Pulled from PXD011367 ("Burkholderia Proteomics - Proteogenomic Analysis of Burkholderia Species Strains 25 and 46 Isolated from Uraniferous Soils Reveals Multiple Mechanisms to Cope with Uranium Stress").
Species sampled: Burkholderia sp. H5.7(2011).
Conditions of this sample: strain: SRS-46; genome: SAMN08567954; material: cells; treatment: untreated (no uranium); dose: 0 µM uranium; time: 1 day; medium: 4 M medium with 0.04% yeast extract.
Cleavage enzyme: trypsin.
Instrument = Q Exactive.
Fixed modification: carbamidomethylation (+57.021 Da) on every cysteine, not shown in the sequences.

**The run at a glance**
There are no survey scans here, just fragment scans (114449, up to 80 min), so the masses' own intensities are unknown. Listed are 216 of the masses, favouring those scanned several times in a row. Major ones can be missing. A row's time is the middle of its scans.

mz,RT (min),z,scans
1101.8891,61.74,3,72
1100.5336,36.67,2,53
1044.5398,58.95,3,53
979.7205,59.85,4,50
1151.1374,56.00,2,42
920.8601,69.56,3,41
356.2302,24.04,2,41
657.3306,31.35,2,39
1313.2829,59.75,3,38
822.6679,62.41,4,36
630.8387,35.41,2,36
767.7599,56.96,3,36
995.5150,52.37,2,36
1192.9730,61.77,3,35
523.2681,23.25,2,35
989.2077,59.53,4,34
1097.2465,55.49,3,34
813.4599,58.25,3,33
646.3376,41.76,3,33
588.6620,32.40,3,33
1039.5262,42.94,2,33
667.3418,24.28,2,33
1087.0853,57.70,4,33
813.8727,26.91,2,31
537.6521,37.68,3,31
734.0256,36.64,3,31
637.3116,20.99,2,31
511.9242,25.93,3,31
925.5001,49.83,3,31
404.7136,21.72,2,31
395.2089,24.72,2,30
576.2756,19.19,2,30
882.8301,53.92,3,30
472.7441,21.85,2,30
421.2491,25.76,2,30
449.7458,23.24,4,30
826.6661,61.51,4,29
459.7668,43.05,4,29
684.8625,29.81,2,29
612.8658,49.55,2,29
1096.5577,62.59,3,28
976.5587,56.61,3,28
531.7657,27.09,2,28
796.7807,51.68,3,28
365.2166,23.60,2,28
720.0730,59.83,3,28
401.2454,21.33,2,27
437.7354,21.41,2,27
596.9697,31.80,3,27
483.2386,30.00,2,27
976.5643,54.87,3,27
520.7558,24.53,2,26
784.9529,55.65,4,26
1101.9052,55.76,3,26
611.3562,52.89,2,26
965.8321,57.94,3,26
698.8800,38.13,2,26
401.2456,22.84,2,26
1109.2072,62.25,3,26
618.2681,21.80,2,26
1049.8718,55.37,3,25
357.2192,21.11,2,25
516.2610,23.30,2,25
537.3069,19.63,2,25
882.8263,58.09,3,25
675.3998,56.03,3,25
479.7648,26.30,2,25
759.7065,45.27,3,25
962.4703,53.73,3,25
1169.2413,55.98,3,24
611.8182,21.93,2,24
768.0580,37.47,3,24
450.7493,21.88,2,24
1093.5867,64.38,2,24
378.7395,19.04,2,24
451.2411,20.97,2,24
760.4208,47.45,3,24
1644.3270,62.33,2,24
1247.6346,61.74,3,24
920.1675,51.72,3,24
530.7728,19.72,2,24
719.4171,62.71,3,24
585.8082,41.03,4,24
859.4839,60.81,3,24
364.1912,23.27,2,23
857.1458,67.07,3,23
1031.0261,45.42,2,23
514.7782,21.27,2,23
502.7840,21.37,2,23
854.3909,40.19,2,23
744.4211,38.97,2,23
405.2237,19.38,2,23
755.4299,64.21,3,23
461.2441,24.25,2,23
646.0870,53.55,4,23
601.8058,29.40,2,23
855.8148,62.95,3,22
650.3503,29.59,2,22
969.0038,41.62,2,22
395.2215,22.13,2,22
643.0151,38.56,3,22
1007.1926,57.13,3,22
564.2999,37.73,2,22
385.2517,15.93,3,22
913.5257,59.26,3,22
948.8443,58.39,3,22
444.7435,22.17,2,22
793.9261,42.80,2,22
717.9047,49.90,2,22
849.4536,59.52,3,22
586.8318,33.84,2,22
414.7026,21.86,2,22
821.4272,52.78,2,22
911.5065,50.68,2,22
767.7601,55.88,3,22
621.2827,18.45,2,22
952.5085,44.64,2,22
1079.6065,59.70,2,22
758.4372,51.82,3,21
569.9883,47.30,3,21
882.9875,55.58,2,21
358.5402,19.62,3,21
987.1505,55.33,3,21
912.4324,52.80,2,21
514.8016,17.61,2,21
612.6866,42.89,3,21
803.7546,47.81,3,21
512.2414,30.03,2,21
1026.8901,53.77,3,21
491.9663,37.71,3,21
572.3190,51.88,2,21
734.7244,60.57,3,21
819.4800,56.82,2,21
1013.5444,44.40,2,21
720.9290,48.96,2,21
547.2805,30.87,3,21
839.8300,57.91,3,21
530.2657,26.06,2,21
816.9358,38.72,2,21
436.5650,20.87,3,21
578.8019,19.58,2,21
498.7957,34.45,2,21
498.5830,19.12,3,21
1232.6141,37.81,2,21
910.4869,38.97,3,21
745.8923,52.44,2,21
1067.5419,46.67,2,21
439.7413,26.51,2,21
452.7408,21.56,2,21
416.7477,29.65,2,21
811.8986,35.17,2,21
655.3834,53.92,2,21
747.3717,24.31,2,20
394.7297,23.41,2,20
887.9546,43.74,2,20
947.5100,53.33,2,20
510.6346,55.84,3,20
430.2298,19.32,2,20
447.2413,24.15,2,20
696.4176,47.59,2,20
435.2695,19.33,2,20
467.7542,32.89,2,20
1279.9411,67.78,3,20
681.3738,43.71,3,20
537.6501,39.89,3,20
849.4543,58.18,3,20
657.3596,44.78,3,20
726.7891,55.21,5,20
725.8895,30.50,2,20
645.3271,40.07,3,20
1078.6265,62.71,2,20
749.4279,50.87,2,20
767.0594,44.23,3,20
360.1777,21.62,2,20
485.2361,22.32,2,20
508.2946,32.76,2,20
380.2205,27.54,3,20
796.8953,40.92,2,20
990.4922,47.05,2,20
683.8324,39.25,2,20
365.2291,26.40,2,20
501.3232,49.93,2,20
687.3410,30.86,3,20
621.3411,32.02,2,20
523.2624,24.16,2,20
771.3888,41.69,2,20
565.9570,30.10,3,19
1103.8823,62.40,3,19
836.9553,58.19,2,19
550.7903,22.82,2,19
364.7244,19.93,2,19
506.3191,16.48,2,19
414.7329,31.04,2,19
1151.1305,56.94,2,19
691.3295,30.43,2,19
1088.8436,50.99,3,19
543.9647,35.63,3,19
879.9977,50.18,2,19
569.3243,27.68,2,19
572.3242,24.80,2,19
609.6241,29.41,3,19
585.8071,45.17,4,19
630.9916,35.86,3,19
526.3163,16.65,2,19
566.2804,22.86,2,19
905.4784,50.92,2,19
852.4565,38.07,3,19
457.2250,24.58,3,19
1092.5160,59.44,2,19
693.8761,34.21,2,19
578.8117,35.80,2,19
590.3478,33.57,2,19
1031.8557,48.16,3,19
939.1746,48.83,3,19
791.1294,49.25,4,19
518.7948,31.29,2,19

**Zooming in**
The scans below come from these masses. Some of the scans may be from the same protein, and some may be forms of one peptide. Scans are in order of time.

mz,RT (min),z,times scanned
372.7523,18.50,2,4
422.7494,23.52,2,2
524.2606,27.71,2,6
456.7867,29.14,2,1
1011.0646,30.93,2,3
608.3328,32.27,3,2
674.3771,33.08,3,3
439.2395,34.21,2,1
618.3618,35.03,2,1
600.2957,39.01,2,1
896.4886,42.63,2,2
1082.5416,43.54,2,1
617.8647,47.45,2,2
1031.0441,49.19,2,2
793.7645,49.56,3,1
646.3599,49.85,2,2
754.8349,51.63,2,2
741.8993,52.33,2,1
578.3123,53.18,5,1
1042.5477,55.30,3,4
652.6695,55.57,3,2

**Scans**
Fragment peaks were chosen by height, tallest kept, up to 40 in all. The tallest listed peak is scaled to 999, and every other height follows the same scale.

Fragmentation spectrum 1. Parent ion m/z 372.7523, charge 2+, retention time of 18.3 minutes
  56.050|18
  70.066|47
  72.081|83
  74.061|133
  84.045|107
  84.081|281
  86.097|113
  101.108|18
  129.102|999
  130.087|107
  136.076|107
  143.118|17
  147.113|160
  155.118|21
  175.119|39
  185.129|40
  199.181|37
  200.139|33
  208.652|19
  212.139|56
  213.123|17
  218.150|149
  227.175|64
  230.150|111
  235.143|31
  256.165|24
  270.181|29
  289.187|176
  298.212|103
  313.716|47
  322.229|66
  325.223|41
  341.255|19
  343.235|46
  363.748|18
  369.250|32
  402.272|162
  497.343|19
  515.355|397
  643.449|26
Fragment ions: 147.113 is y1, 218.150 is y2, 289.187 is y3, 402.272 is y4, 515.355 is y5, 643.449 is y6, 322.229 is y6^2, 230.150 is b2, 343.235 is b3, 129.102 is y1-H2O, 130.087 is y1-NH3, 200.139 is y2-H2O, 313.716 is y6-NH3^2, 212.139 is b2-H2O, 213.123 is b2-NH3, 325.223 is b3-H2O, 74.061 is a1, 363.748 is prec-H2O^2, 185.129 is LA internal, 199.181 is IL-CO internal, 227.175 is IL internal, 256.165 is LAA internal, 298.212 is ILA internal, 369.250 is ILAA internal, 84.081 is imm. K-NH3, 86.097 is imm. L/I, 101.108 is imm. K
Candidate sequences: {"TKILAAK": "99%"}
From: Glutamate 5-kinase (proB, A0A117X4K5, Burkholderia ubonensis)

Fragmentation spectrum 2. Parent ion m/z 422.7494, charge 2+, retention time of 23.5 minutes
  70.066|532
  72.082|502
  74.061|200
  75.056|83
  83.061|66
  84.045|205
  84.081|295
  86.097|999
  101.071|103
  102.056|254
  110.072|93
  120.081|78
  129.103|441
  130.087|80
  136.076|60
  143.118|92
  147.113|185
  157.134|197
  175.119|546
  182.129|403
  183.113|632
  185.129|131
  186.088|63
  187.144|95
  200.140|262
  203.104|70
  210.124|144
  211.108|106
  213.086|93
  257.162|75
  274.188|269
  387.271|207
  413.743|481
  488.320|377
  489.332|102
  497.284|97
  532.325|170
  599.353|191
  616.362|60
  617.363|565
Fragment ions: 175.119 is y1, 274.188 is y2, 387.271 is y3, 488.320 is y4, 617.363 is y5, 257.162 is y2-NH3, 599.353 is y5-H2O, 210.124 is b2-H2O, 211.108 is b2-NH3, 101.071 is a1, 200.140 is a2, 413.743 is prec-H2O^2, 72.082 is imm. V, 74.061 is imm. T, 84.045 is imm. E-H2O, 86.097 is imm. L/I, 102.056 is imm. E
Candidate sequences: {"QVETIVR": "99%"}
From: DNA-binding protein YbiB (DF015_31340, A0AB74CY03, Burkholderia ubonensis)

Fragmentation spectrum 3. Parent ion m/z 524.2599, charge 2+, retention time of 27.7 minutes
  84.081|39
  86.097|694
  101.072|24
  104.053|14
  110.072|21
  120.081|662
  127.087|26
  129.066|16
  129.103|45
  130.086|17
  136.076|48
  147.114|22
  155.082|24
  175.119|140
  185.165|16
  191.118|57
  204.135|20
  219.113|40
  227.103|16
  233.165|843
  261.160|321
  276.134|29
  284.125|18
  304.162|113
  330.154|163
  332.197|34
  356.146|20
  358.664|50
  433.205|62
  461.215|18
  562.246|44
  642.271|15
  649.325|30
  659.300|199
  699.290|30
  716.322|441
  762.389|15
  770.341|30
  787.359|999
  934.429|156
Fragment ions: 175.119 is y1, 304.162 is y2, 433.205 is y3, 562.246 is y4, 659.300 is y5, 330.154 is y5^2, 716.322 is y6, 358.664 is y6^2, 787.359 is y7, 934.429 is y8, 261.160 is b2, 332.197 is b3, 642.271 is y5-NH3, 699.290 is y6-NH3, 233.165 is a2, 101.072 is AG-CO internal, 127.087 is GP-CO internal, 129.066 is AG internal, 155.082 is GP internal, 191.118 is FA-CO internal, 219.113 is FA internal, 227.103 is PE internal, 276.134 is FAG internal, 284.125 is GPE internal, 356.146 is PEE internal, 86.097 is imm. L/I, 120.081 is imm. F
Candidate sequences: {"LFAGPEEER": "99%"}
From: Membrane protein insertase YidC (yidC, A0A1B4LEJ0, Burkholderia ubonensis)

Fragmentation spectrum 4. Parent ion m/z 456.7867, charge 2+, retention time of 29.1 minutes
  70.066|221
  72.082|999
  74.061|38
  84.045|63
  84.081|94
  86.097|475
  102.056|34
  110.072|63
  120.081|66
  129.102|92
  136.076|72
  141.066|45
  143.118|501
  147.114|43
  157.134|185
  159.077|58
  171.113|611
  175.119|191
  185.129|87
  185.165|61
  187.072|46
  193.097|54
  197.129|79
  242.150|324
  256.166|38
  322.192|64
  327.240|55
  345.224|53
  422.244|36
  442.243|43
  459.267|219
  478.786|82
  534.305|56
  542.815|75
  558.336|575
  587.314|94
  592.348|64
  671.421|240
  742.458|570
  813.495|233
Fragment ions: 175.119 is y1, 345.224 is y3, 459.267 is y4, 558.336 is y5, 671.421 is y6, 742.458 is y7, 813.495 is y8, 171.113 is b2, 242.150 is b3, 442.243 is y4-NH3, 143.118 is a2, 157.134 is AI-CO internal, 185.129 is AI internal, 256.166 is AAI internal, 72.082 is imm. V, 86.097 is imm. L/I
Candidate sequences: {"VAAIVNGIR": "99%"}
From: Cupin (BW685_04505, A0A1R1JHP7, Burkholderia ubonensis)

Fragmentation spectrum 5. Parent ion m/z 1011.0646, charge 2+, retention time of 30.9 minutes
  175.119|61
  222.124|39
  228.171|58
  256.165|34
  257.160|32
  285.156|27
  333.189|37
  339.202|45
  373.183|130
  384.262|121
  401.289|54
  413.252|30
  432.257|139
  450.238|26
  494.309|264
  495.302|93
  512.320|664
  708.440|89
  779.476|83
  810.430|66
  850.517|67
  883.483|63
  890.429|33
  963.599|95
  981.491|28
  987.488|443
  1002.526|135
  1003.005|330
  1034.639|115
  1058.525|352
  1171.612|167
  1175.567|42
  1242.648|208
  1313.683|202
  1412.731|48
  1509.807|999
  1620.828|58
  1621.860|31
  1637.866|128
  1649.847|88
Fragment ions: -
Candidate sequences: no reliable match

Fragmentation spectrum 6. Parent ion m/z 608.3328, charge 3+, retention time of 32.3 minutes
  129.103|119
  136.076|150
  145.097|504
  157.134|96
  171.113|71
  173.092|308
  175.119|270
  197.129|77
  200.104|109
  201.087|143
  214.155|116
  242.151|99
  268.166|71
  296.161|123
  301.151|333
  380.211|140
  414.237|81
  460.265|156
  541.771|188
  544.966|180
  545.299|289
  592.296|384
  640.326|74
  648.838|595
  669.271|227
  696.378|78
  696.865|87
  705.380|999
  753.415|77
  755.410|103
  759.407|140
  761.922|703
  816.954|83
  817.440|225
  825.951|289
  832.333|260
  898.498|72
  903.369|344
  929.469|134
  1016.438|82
Fragment ions: 175.119 is y1, 460.265 is y3, 759.407 is y6, 380.211 is y6^2, 541.771 is y9^2, 592.296 is y10^2, 648.838 is y11^2, 705.380 is y12^2, 761.922 is y13^2, 825.951 is y14^2, 173.092 is b2, 301.151 is b3, 414.237 is b4, 640.326 is y11-NH3^2, 696.378 is y12-H2O^2, 696.865 is y12-NH3^2, 753.415 is y13-NH3^2, 816.954 is y14-H2O^2, 817.440 is y14-NH3^2, 145.097 is a2, 200.104 is AQ internal, 214.155 is QI-CO internal, 242.151 is QI internal
Candidate sequences: {"TAQILLTHADLADRER": "99%"}
From: Glutamate 5-kinase (proB, A0A117X4K5, Burkholderia ubonensis)

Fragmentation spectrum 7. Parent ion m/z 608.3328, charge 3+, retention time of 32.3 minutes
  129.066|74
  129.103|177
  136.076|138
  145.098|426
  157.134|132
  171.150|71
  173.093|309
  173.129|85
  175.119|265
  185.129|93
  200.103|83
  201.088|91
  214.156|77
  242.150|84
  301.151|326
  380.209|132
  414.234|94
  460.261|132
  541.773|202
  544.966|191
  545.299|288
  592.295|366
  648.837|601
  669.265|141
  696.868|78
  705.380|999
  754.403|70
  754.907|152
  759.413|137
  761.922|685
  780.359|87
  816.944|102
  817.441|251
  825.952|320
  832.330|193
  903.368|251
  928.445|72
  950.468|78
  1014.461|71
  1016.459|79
The same precursor as scan 6 and at about the same time. Recurring here: scan 6's y6, y6^2, y9^2, y10^2, y11^2, y12^2, y13^2 and y14^2.
Fragment ions: 175.119 is y1, 460.261 is y3, 759.413 is y6, 380.209 is y6^2, 541.773 is y9^2, 592.295 is y10^2, 648.837 is y11^2, 705.380 is y12^2, 761.922 is y13^2, 825.952 is y14^2, 173.093 is b2, 301.151 is b3, 414.234 is b4, 928.445 is y8-NH3, 696.868 is y12-NH3^2, 816.944 is y14-H2O^2, 817.441 is y14-NH3^2, 145.098 is a2, 157.134 is LA-CO internal, 185.129 is LA internal, 200.103 is AQ internal, 214.156 is QI-CO internal, 242.150 is QI internal
Candidate sequences: {"TAQILLTHADLADRER": "99%"}
From: Glutamate 5-kinase (proB, A0A117X4K5, Burkholderia ubonensis)

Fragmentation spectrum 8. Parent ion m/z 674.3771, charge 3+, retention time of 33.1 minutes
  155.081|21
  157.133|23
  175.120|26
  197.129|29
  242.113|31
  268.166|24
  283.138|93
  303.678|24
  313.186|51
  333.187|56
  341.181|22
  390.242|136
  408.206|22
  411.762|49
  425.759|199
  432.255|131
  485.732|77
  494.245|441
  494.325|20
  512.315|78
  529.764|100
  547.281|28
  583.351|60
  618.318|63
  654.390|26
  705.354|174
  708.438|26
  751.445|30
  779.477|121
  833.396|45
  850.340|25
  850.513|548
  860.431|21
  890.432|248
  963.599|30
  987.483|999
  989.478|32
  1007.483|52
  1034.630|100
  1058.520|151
Fragment ions: -
Candidate sequences: not identified

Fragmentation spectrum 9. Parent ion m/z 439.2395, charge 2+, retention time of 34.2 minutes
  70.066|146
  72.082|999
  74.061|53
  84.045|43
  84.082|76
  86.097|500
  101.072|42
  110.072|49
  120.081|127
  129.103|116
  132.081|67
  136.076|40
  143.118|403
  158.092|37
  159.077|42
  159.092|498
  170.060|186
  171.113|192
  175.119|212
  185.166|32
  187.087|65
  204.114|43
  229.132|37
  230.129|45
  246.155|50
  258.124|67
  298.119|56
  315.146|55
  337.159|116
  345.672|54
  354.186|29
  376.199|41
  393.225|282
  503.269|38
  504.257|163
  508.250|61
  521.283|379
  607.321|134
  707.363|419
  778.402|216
Fragment ions: 175.119 is y1, 246.155 is y2, 393.225 is y3, 521.283 is y4, 707.363 is y5, 354.186 is y5^2, 778.402 is y6, 171.113 is b2, 158.092 is y1-NH3, 229.132 is y2-NH3, 376.199 is y3-NH3, 503.269 is y4-H2O, 504.257 is y4-NH3, 345.672 is y5-NH3^2, 143.118 is a2, 230.129 is AW-CO internal, 258.124 is AW internal, 315.146 is WQ internal, 72.082 is imm. V, 84.045 is imm. Q-NH3, 101.072 is imm. Q, 120.081 is imm. F, 159.092 is imm. W
Candidate sequences: {"VAWQFAR": "99%"}
From: AAA family ATPase (WL29_10805, A0A105C4C5, Burkholderia ubonensis)

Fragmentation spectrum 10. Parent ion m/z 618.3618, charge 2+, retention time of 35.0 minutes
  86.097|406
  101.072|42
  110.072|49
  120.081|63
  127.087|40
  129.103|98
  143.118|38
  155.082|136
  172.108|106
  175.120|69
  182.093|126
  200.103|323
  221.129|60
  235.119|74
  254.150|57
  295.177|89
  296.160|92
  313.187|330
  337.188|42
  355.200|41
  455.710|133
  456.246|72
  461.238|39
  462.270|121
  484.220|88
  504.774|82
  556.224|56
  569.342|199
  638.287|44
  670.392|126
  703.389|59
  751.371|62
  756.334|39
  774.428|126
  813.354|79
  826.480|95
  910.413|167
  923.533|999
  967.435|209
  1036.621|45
Fragment ions: 569.342 is y5, 670.392 is y6, 826.480 is y8, 923.533 is y9, 462.270 is y9^2, 1036.621 is y10, 200.103 is b2, 313.187 is b3, 182.093 is b2-H2O, 295.177 is b3-H2O, 296.160 is b3-NH3, 101.072 is a1, 172.108 is a2, 127.087 is PG-CO internal, 155.082 is PG internal, 254.150 is PGV internal, 355.200 is PGVT internal, 86.097 is imm. L/I
Candidate sequences: {"QAIPGVTPPVSR(me)": "25%", "something else": "75%"}
From: Cupin (BW685_04505, A0A1R1JHP7, Burkholderia ubonensis), if the peptide is right

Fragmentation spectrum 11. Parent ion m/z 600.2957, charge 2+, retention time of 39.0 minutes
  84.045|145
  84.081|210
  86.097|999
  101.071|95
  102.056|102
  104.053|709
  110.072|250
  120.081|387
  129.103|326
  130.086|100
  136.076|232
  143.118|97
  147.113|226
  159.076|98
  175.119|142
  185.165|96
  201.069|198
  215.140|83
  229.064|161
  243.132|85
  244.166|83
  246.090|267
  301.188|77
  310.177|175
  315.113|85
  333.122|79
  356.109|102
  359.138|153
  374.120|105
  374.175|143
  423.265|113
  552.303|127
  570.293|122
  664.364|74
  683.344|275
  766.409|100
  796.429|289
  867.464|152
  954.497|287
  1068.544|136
Fragment ions: 147.113 is y1, 310.177 is y2, 423.265 is y3, 552.303 is y4, 683.344 is y5, 796.429 is y6, 867.464 is y7, 954.497 is y8, 1068.544 is y9, 246.090 is b2, 333.122 is b3, 129.103 is y1-H2O, 130.086 is y1-NH3, 229.064 is b2-NH3, 315.113 is b3-H2O, 159.076 is SA internal, 215.140 is EL-CO internal, 243.132 is EL internal, 374.175 is LME internal, 84.045 is imm. E-H2O, 84.081 is imm. K-NH3, 86.097 is imm. L/I, 102.056 is imm. E, 104.053 is imm. M, 136.076 is imm. Y
Candidate sequences: {"MNSALMELYK": "99%"}
From: a variant or close relative of Membrane protein insertase YidC (yidC, A0A1B4LEJ0, Burkholderia ubonensis)

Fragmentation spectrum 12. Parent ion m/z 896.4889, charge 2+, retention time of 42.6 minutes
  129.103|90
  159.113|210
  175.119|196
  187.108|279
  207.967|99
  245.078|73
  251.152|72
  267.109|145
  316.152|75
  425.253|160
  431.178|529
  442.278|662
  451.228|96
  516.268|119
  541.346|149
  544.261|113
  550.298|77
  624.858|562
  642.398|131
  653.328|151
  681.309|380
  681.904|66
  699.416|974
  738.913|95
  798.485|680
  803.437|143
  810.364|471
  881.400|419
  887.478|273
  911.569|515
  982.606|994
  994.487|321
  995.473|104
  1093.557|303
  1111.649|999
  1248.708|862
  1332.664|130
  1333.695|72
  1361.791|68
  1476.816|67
Fragment ions: 175.119 is y1, 442.278 is y4, 541.346 is y5, 642.398 is y6, 699.416 is y7, 798.485 is y8, 911.569 is y9, 982.606 is y10, 1111.649 is y11, 1248.708 is y12, 624.858 is y12^2, 1361.791 is y13, 1476.816 is y14, 738.913 is y14^2, 803.437 is y15^2, 187.108 is b2, 316.152 is b3, 431.178 is b4, 544.261 is b5, 810.364 is b7, 881.400 is b8, 994.487 is b9, 1093.557 is b10, 425.253 is y4-NH3, 159.113 is a2, 516.268 is a5, 887.478 is prec-H2O^2, 245.078 is ED internal, 251.152 is IH internal, 267.109 is HE internal, 451.228 is IHEA internal
Candidate sequences: {"SVEDIHEALVGTVPGIR": "99%"}
From: Adenosine monophosphate-protein transferase (WJ53_23425, A0AB73FS84, Burkholderia ubonensis)

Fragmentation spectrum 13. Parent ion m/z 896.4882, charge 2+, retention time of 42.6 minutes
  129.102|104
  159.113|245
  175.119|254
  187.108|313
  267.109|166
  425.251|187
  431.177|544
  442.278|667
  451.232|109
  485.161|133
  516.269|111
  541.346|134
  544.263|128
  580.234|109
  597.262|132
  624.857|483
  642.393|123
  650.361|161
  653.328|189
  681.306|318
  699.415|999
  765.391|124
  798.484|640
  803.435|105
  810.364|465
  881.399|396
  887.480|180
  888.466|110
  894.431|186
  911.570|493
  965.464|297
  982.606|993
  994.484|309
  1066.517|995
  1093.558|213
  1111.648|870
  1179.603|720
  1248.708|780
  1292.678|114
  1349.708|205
The same precursor as scan 12 and at about the same time. Recurring here: that scan's y7, y8, y9, y10, y11, y12, y12^2 and y15^2.
Fragment ions: 175.119 is y1, 442.278 is y4, 541.346 is y5, 642.393 is y6, 699.415 is y7, 798.484 is y8, 911.570 is y9, 982.606 is y10, 1111.648 is y11, 1248.708 is y12, 624.857 is y12^2, 803.435 is y15^2, 187.108 is b2, 431.177 is b4, 544.263 is b5, 810.364 is b7, 881.399 is b8, 994.484 is b9, 1093.558 is b10, 425.251 is y4-NH3, 159.113 is a2, 516.269 is a5, 887.480 is prec-H2O^2, 267.109 is HE internal, 451.232 is IHEA internal
Candidate sequences: {"SVEDIHEALVGTVPGIR": "99%"}
From: Adenosine monophosphate-protein transferase (WJ53_23425, A0AB73FS84, Burkholderia ubonensis)
Probable co-eluting peptide: TGDGNGLITAEDLAQYR (2+), giving 650.361 is y5, 765.391 is y6, 894.431 is y7, 965.464 is y8, 1066.517 is y9, 1179.603 is y10, 1292.678 is y11, 1349.708 is y12

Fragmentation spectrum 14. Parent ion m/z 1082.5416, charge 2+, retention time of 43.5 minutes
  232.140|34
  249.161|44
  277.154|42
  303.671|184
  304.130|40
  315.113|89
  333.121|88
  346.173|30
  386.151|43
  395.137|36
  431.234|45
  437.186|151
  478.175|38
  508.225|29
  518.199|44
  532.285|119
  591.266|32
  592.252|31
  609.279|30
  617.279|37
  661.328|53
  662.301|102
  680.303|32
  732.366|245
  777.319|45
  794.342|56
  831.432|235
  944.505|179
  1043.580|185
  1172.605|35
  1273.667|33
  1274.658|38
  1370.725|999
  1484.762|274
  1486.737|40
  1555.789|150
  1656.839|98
Fragment ions: 232.140 is y2, 431.234 is y4, 532.285 is y5, 661.328 is y6, 732.366 is y7, 831.432 is y8, 944.505 is y9, 1043.580 is y10, 1172.605 is y11, 1273.667 is y12, 1370.725 is y13, 1484.762 is y14, 1555.789 is y15, 1656.839 is y16, 277.154 is b2, 437.186 is b3, 508.225 is b4, 609.279 is b5, 680.303 is b6, 794.342 is b7, 591.266 is b5-H2O, 662.301 is b6-H2O, 777.319 is b7-NH3, 1486.737 is b14-NH3, 249.161 is a2, 315.113 is CAT-H2O internal, 333.121 is CAT internal, 395.137 is YCA internal
Candidate sequences: {"IYCATANPTEVIVAETAQGR": "99%"}
From: Adenosine monophosphate-protein transferase (WJ53_23425, A0AB73FS84, Burkholderia ubonensis)

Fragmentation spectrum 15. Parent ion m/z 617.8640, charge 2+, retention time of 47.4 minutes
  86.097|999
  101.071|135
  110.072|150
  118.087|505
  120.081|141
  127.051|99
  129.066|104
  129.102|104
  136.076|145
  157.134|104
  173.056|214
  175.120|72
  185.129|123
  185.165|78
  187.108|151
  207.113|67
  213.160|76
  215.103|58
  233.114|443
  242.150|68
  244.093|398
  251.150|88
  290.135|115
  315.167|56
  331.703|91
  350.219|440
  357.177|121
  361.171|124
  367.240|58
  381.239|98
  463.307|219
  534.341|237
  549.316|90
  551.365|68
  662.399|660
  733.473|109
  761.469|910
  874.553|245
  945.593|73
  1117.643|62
Fragment ions: 118.087 is y1, 233.114 is y2, 290.135 is y3, 361.171 is y4, 213.160 is b2, 350.219 is b3, 463.307 is b4, 534.341 is b5, 662.399 is b6, 331.703 is b6^2, 761.469 is b7, 381.239 is b7^2, 874.553 is b8, 945.593 is b9, 1117.643 is b11, 215.103 is y2-H2O, 185.165 is a2, 733.473 is a7, 129.066 is AG internal, 157.134 is IA-CO internal, 173.056 is GD internal, 185.129 is IA internal, 242.150 is LAG internal, 244.093 is AGD internal, 251.150 is LH internal, 357.177 is LAGD internal, 86.097 is imm. L/I, 101.071 is imm. Q, 110.072 is imm. H
Candidate sequences: {"VLHIAQVLAGDV": "99%"}
From: Fe-S oxidoreductase (WJ53_07535, A0AB73FZS6, Burkholderia ubonensis)

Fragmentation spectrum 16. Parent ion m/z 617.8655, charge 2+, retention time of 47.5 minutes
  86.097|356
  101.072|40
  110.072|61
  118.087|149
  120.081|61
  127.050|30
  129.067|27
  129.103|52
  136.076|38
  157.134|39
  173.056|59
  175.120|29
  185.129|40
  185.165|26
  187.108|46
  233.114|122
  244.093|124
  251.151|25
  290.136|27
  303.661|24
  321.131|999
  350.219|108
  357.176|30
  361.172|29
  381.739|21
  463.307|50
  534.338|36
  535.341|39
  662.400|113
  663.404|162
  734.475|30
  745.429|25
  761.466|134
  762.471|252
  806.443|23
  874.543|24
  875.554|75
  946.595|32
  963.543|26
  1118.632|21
Same precursor as scan 15 and at about the same time. Recurring here: that scan's b5, b6, b7, b8, y1, y2, y3 and y4.
Fragment ions: 118.087 is y1, 233.114 is y2, 290.136 is y3, 361.172 is y4, 350.219 is b3, 463.307 is b4, 534.338 is b5, 662.400 is b6, 761.466 is b7, 874.543 is b8, 1118.632 is y11-NH3, 185.165 is a2, 244.093 is AGD internal, 357.176 is LAGD internal, 86.097 is imm. L/I, 101.072 is imm. Q, 110.072 is imm. H
Candidate sequences: {"VLHIAQVLAGDV": "99%"}
From: Fe-S oxidoreductase (WJ53_07535, A0AB73FZS6, Burkholderia ubonensis)

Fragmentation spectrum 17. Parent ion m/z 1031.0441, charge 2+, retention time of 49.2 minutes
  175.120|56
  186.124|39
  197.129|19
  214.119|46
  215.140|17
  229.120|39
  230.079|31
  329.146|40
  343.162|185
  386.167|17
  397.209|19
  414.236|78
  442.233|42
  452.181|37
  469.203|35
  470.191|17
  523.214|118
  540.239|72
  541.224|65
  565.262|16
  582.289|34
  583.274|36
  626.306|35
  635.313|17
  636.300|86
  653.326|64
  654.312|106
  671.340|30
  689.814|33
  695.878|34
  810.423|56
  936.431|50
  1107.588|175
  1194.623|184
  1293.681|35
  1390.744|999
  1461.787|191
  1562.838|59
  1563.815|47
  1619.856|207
Fragment ions: 175.120 is y1, 810.423 is y6, 1107.588 is y9, 1194.623 is y10, 1293.681 is y11, 1390.744 is y12, 695.878 is y12^2, 1461.787 is y13, 1562.838 is y14, 1619.856 is y15, 229.120 is b2, 343.162 is b3, 442.233 is b4, 671.340 is b7, 582.289 is b6-H2O, 583.274 is b6-NH3, 653.326 is b7-H2O, 654.312 is b7-NH3, 414.236 is a4, 186.124 is NV-CO internal, 197.129 is PV internal, 214.119 is NV internal, 230.079 is DN internal, 329.146 is DNV internal, 386.167 is DNVG internal
Candidate sequences: {"IDNVGTAPVSPTVYMELVR": "99%"}
From: Membrane protein insertase YidC (yidC, A0A1B4LEJ0, Burkholderia ubonensis)

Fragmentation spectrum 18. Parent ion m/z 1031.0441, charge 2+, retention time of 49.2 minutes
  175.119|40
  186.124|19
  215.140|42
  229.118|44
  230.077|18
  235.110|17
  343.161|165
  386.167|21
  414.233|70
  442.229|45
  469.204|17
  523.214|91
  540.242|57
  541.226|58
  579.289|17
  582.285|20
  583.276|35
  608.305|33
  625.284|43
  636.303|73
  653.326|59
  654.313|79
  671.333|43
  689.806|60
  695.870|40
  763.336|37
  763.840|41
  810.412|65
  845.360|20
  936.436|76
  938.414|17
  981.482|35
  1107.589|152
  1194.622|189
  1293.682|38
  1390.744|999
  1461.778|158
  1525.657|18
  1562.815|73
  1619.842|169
Same precursor as scan 17 and at about the same time. Recurring here: scan 17's y9, y10, y11, y12, y12^2, y13, y14 and y15.
Fragment ions: 175.119 is y1, 810.412 is y6, 1107.589 is y9, 1194.622 is y10, 1293.682 is y11, 1390.744 is y12, 695.870 is y12^2, 1461.778 is y13, 1562.815 is y14, 1619.842 is y15, 229.118 is b2, 343.161 is b3, 442.229 is b4, 671.333 is b7, 582.285 is b6-H2O, 583.276 is b6-NH3, 653.326 is b7-H2O, 654.313 is b7-NH3, 414.233 is a4, 230.077 is DN internal, 386.167 is DNVG internal
Candidate sequences: {"IDNVGTAPVSPTVYMELVR": "99%"}
From: Membrane protein insertase YidC (yidC, A0A1B4LEJ0, Burkholderia ubonensis)

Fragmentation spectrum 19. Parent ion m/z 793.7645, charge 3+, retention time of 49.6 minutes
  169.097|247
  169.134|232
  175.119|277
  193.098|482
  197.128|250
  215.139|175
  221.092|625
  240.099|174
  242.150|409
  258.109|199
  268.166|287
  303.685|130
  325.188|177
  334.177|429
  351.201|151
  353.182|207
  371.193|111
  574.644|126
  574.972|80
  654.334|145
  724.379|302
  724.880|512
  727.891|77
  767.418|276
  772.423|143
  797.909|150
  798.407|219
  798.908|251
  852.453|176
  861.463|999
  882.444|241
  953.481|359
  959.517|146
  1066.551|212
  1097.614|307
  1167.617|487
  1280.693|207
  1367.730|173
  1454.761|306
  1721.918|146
Fragment ions: 175.119 is y1, 654.334 is y5, 767.418 is y6, 882.444 is y7, 953.481 is y8, 1167.617 is y10, 1280.693 is y11, 1367.730 is y12, 1454.761 is y13, 727.891 is y13^2, 1721.918 is y16, 861.463 is y16^2, 959.517 is y18^2, 221.092 is b2, 334.177 is b3, 852.453 is y16-H2O^2, 193.098 is a2, 169.097 is PA internal, 169.134 is PV-CO internal, 197.128 is PV internal, 215.139 is IT internal, 242.150 is LQ internal, 268.166 is VPA internal, 325.188 is QPV internal
Candidate sequences: {"GYLQPVPAVSSITLADLHNIDR": "99%"}
From: AAA family ATPase (WL29_10805, A0A105C4C5, Burkholderia ubonensis)

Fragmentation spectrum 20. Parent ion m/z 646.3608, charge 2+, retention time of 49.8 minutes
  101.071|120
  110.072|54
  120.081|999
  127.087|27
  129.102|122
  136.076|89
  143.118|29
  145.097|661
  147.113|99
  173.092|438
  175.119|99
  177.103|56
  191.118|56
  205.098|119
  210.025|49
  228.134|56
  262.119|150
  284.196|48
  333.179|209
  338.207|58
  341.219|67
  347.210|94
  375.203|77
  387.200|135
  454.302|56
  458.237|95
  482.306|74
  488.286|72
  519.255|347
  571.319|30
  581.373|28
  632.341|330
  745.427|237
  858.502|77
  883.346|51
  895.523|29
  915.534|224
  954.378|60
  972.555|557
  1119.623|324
Fragment ions: 147.113 is y1, 333.179 is y3, 519.255 is y4, 632.341 is y5, 745.427 is y6, 858.502 is y7, 915.534 is y8, 972.555 is y9, 1119.623 is y10, 173.092 is b2, 129.102 is y1-H2O, 145.097 is a2, 177.103 is FG-CO internal, 205.098 is FG internal, 228.134 is GGL internal, 262.119 is FGG internal, 284.196 is GLI internal, 341.219 is GGLI internal, 375.203 is FGGL internal, 120.081 is imm. F
Candidate sequences: {"TAFGGLILWGEK": "99%"}
From: DUF1851 domain-containing protein (E3D37_24110, A0AAX2RLZ6, Burkholderia cepacia)

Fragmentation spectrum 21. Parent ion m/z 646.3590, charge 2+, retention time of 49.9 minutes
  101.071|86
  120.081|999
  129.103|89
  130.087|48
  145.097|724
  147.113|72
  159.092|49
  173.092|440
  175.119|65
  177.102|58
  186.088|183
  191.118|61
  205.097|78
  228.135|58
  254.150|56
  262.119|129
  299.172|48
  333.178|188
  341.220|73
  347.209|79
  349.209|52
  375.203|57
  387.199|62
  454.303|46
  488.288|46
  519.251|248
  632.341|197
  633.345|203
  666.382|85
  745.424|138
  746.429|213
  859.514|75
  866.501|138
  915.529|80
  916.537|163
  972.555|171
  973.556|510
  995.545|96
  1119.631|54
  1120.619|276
The same precursor as scan 20 and at about the same time. Shared peaks include that scan's y1, y3, y4, y5, y6, y8, y9 and y10.
Fragment ions: 147.113 is y1, 333.178 is y3, 519.251 is y4, 632.341 is y5, 745.424 is y6, 915.529 is y8, 972.555 is y9, 1119.631 is y10, 173.092 is b2, 129.103 is y1-H2O, 130.087 is y1-NH3, 145.097 is a2, 177.102 is FG-CO internal, 205.097 is FG internal, 228.135 is GGL internal, 262.119 is FGG internal, 341.220 is GGLI internal, 375.203 is FGGL internal, 120.081 is imm. F, 159.092 is imm. W
Candidate sequences: {"TAFGGLILWGEK": "99%"}
From: DUF1851 domain-containing protein (E3D37_24110, A0AAX2RLZ6, Burkholderia cepacia)
Probable co-eluting peptide: ANLESLFGLTTK (2+), giving 186.088 is b2, 299.172 is b3, 349.209 is y3, 666.382 is y6, 866.501 is y8, 995.545 is y9

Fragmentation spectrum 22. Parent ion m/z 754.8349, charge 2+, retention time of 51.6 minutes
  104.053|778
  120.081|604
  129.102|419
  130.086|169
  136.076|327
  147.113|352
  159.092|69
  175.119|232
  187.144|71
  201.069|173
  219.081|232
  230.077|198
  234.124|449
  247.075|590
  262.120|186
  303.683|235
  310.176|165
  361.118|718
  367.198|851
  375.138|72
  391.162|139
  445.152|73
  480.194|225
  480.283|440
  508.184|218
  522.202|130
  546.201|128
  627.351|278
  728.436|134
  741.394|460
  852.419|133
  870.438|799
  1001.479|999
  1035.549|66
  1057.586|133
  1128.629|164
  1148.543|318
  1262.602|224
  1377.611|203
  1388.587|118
Fragment ions: 147.113 is y1, 310.176 is y2, 367.198 is y3, 480.283 is y4, 627.351 is y5, 741.394 is y6, 870.438 is y7, 1001.479 is y8, 1148.543 is y9, 1262.602 is y10, 1377.611 is y11, 247.075 is b2, 361.118 is b3, 508.184 is b4, 129.102 is y1-H2O, 130.086 is y1-NH3, 852.419 is y7-H2O, 219.081 is a2, 480.194 is a4, 230.077 is DN internal, 234.124 is NF-CO internal, 262.120 is NF internal, 391.162 is ENF internal, 522.202 is NFME internal, 104.053 is imm. M, 120.081 is imm. F, 136.076 is imm. Y
Candidate sequences: {"MDNFMENFLGYK": "99%"}
From: DUF1851 domain-containing protein (E3D37_24110, A0AAX2RLZ6, Burkholderia cepacia)

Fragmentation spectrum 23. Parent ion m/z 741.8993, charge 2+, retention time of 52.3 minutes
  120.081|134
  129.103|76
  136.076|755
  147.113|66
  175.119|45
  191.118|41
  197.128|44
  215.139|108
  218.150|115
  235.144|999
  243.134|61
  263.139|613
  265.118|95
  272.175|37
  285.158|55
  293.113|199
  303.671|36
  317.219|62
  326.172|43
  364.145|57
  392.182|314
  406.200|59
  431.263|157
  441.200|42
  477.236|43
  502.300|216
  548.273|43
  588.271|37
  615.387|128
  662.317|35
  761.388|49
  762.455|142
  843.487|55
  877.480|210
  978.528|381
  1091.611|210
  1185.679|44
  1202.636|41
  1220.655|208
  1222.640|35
Fragment ions: 147.113 is y1, 218.150 is y2, 317.219 is y3, 431.263 is y4, 502.300 is y5, 615.387 is y6, 762.455 is y7, 877.480 is y8, 978.528 is y9, 1091.611 is y10, 1220.655 is y11, 263.139 is b2, 392.182 is b3, 129.103 is y1-H2O, 1202.636 is y11-H2O, 235.144 is a2, 197.128 is LT-H2O internal, 215.139 is LT internal, 243.134 is EL internal, 265.118 is YE-CO internal, 285.158 is ANV internal, 293.113 is YE internal, 406.200 is YEL internal, 477.236 is LTDF internal, 120.081 is imm. F, 136.076 is imm. Y
Candidate sequences: {"VYELTDFLANVAK": "99%"}
From: Fe-S oxidoreductase (WJ53_07535, A0AB73FZS6, Burkholderia ubonensis)

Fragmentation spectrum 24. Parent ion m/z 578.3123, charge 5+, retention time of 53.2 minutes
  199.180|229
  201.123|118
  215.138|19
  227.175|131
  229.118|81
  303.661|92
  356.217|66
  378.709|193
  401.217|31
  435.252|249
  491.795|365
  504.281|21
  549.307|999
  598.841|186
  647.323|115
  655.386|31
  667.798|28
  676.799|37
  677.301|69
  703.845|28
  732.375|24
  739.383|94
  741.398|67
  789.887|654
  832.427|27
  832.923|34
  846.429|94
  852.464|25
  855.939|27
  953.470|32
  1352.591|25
Fragment ions: 401.217 is y3, 378.709 is y6^2, 435.252 is y7^2, 491.795 is y8^2, 549.307 is y9^2, 598.841 is y10^2, 655.386 is y11^2, 741.398 is y13^2, 227.175 is b2, 356.217 is b3, 647.323 is b11^2, 732.375 is b13^2, 789.887 is b14^2, 846.429 is b15^2, 953.470 is b17^2, 739.383 is y6-NH3, 852.464 is y7-NH3, 199.180 is a2, 201.123 is EV-CO internal, 229.118 is EV internal
Candidate sequences: {"LIEVDKDDLHDLGDIVDLIAQRPER": "99%"}
From: AAA family ATPase (WL29_10805, A0A105C4C5, Burkholderia ubonensis)

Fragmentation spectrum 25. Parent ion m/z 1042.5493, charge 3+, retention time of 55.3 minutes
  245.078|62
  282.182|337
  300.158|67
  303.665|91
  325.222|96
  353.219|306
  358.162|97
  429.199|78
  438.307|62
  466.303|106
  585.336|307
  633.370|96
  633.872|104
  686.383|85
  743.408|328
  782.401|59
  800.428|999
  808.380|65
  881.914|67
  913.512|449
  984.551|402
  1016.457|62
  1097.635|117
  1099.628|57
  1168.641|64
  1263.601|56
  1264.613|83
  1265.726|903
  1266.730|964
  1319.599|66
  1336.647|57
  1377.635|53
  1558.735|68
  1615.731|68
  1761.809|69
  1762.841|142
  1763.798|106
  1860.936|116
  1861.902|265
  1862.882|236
Fragment ions: 585.336 is y5, 686.383 is y6, 743.408 is y7, 800.428 is y8, 913.512 is y9, 984.551 is y10, 1097.635 is y11, 1265.726 is y13, 633.370 is y13^2, 300.158 is b3, 282.182 is PAL internal, 353.219 is PALA internal, 466.303 is PALAL internal, 633.872 is y13^2 iso1, 1266.730 is y13 iso1
Candidate sequences: {"ALDKLGPLDHTTMYGFVPALALGGTPALER picked at isotope +1": "90%"}
From: DUF1851 domain-containing protein (E3D37_24110, A0AAX2RLZ6, Burkholderia cepacia)

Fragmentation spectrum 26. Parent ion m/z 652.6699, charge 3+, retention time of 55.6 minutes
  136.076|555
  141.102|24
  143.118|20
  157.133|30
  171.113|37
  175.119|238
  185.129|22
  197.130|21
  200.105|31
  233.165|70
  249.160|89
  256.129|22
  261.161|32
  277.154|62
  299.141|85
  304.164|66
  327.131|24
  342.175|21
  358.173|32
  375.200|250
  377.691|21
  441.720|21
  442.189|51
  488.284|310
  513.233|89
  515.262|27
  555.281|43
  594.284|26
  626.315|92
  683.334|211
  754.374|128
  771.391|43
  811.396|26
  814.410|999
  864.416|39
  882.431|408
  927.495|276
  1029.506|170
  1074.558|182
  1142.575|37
Fragment ions: 175.119 is y1, 304.164 is y2, 375.200 is y3, 488.284 is y4, 814.410 is y6, 927.495 is y7, 1074.558 is y8, 256.129 is b3, 513.233 is b6, 626.315 is b7, 683.334 is b8, 754.374 is b9, 882.431 is b10, 1029.506 is b11, 1142.575 is b12, 358.173 is y3-NH3, 864.416 is b10-H2O, 141.102 is a2, 143.118 is LG-CO internal, 157.133 is LA-CO internal, 171.113 is LG internal, 185.129 is LA internal, 200.105 is AQ internal, 233.165 is FL-CO internal, 249.160 is LY-CO internal, 261.161 is FL internal, 277.154 is LY internal, 555.281 is PSAGEL internal, 136.076 is imm. Y
Candidate sequences: {"APSAGELGAQFLYYLAER": "98%"}
From: Cupin (BW685_04505, A0A1R1JHP7, Burkholderia ubonensis)

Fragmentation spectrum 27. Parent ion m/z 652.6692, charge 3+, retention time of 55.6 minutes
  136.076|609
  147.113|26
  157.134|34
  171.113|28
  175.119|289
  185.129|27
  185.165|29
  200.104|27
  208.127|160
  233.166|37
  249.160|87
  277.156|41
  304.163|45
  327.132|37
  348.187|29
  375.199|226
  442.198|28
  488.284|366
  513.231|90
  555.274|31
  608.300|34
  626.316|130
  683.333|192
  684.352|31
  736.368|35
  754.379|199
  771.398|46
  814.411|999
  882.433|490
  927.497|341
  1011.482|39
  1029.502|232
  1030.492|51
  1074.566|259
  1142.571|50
The same precursor as scan 26 and at about the same time. Recurring here: scan 26's b11, y1, y2, y3, y4, y6, y7 and y8.
Fragment ions: 175.119 is y1, 304.163 is y2, 375.199 is y3, 488.284 is y4, 814.411 is y6, 927.497 is y7, 1074.566 is y8, 513.231 is b6, 626.316 is b7, 683.333 is b8, 754.379 is b9, 882.433 is b10, 1029.502 is b11, 608.300 is b7-H2O, 736.368 is b9-H2O, 157.134 is LA-CO internal, 171.113 is LG internal, 185.129 is LA internal, 200.104 is AQ internal, 249.160 is LY-CO internal, 277.156 is LY internal, 327.132 is YY internal, 555.274 is PSAGEL internal, 136.076 is imm. Y
Candidate sequences: {"APSAGELGAQFLYYLAER": "99%"}
From: Cupin (BW685_04505, A0A1R1JHP7, Burkholderia ubonensis)

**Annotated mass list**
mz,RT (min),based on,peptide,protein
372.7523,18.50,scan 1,TKILAAK,proB
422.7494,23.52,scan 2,QVETIVR,DNA-binding protein YbiB (A0AB74CY03)
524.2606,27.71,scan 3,LFAGPEEER,yidC
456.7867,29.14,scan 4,VAAIVNGIR,Cupin (A0A1R1JHP7)
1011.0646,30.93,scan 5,unknown,-
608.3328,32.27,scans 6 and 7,TAQILLTHADLADRER,proB
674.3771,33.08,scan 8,unknown,-
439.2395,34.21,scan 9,VAWQFAR,AAA family ATPase (A0A105C4C5)
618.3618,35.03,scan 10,QAIPGVTPPVSR(me) (only a guess),"Cupin (A0A1R1JHP7), if the peptide is right"
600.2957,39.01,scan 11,MNSALMELYK,a variant or close relative of yidC
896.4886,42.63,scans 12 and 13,SVEDIHEALVGTVPGIR,Adenosine monophosphate-protein transferase (A0AB73FS84)
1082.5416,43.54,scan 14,IYCATANPTEVIVAETAQGR,Adenosine monophosphate-protein transferase (A0AB73FS84)
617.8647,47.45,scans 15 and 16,VLHIAQVLAGDV,Fe-S oxidoreductase (A0AB73FZS6)
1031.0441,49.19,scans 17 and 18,IDNVGTAPVSPTVYMELVR,yidC
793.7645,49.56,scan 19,GYLQPVPAVSSITLADLHNIDR,AAA family ATPase (A0A105C4C5)
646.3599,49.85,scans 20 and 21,TAFGGLILWGEK,DUF1851 domain-containing protein (A0AAX2RLZ6)
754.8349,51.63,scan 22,MDNFMENFLGYK,DUF1851 domain-containing protein (A0AAX2RLZ6)
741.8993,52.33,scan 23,VYELTDFLANVAK,Fe-S oxidoreductase (A0AB73FZS6)
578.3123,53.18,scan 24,LIEVDKDDLHDLGDIVDLIAQRPER,AAA family ATPase (A0A105C4C5)
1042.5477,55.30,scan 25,ALDKLGPLDHTTMYGFVPALALGGTPALER picked at isotope +1,DUF1851 domain-containing protein (A0AAX2RLZ6)
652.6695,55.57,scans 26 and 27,APSAGELGAQFLYYLAER,Cupin (A0A1R1JHP7)

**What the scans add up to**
- Scans 1, 6 and 7: 2 peptides of Glutamate 5-kinase (proB, A0A117X4K5, Burkholderia ubonensis). These scans cover residues 102-117 and 220-226 of its 372 residues.
- Scans 3, 11, 17 and 18: 3 peptides of Membrane protein insertase YidC (yidC, A0A1B4LEJ0, Burkholderia ubonensis) or of its close relatives.
- Scans 4, 26 and 27: 2 peptides of Cupin (BW685_04505, A0A1R1JHP7, Burkholderia ubonensis). These scans cover residues 230-247 and 282-290 of its 407 residues. Scan 10 may belong here too.
- Scans 9, 19 and 24: 3 peptides of AAA family ATPase (WL29_10805, A0A105C4C5, Burkholderia ubonensis). These scans cover residues 46-67, 116-140 and 274-280 of its 289 residues.
- Scans 12, 13 and 14: 2 peptides of Adenosine monophosphate-protein transferase (WJ53_23425, A0AB73FS84, Burkholderia ubonensis). These scans cover residues 26-42 and 108-127 of its 161 residues.
- Scans 15, 16 and 23: 2 peptides of Fe-S oxidoreductase (WJ53_07535, A0AB73FZS6, Burkholderia ubonensis). These scans cover residues 108-120 and 229-240 of its 240 residues.
- Scans 20, 21, 22 and 25: 3 peptides of DUF1851 domain-containing protein (E3D37_24110, A0AAX2RLZ6, Burkholderia cepacia). These scans cover residues 1-12, 89-100 and 158-187 of its 222 residues.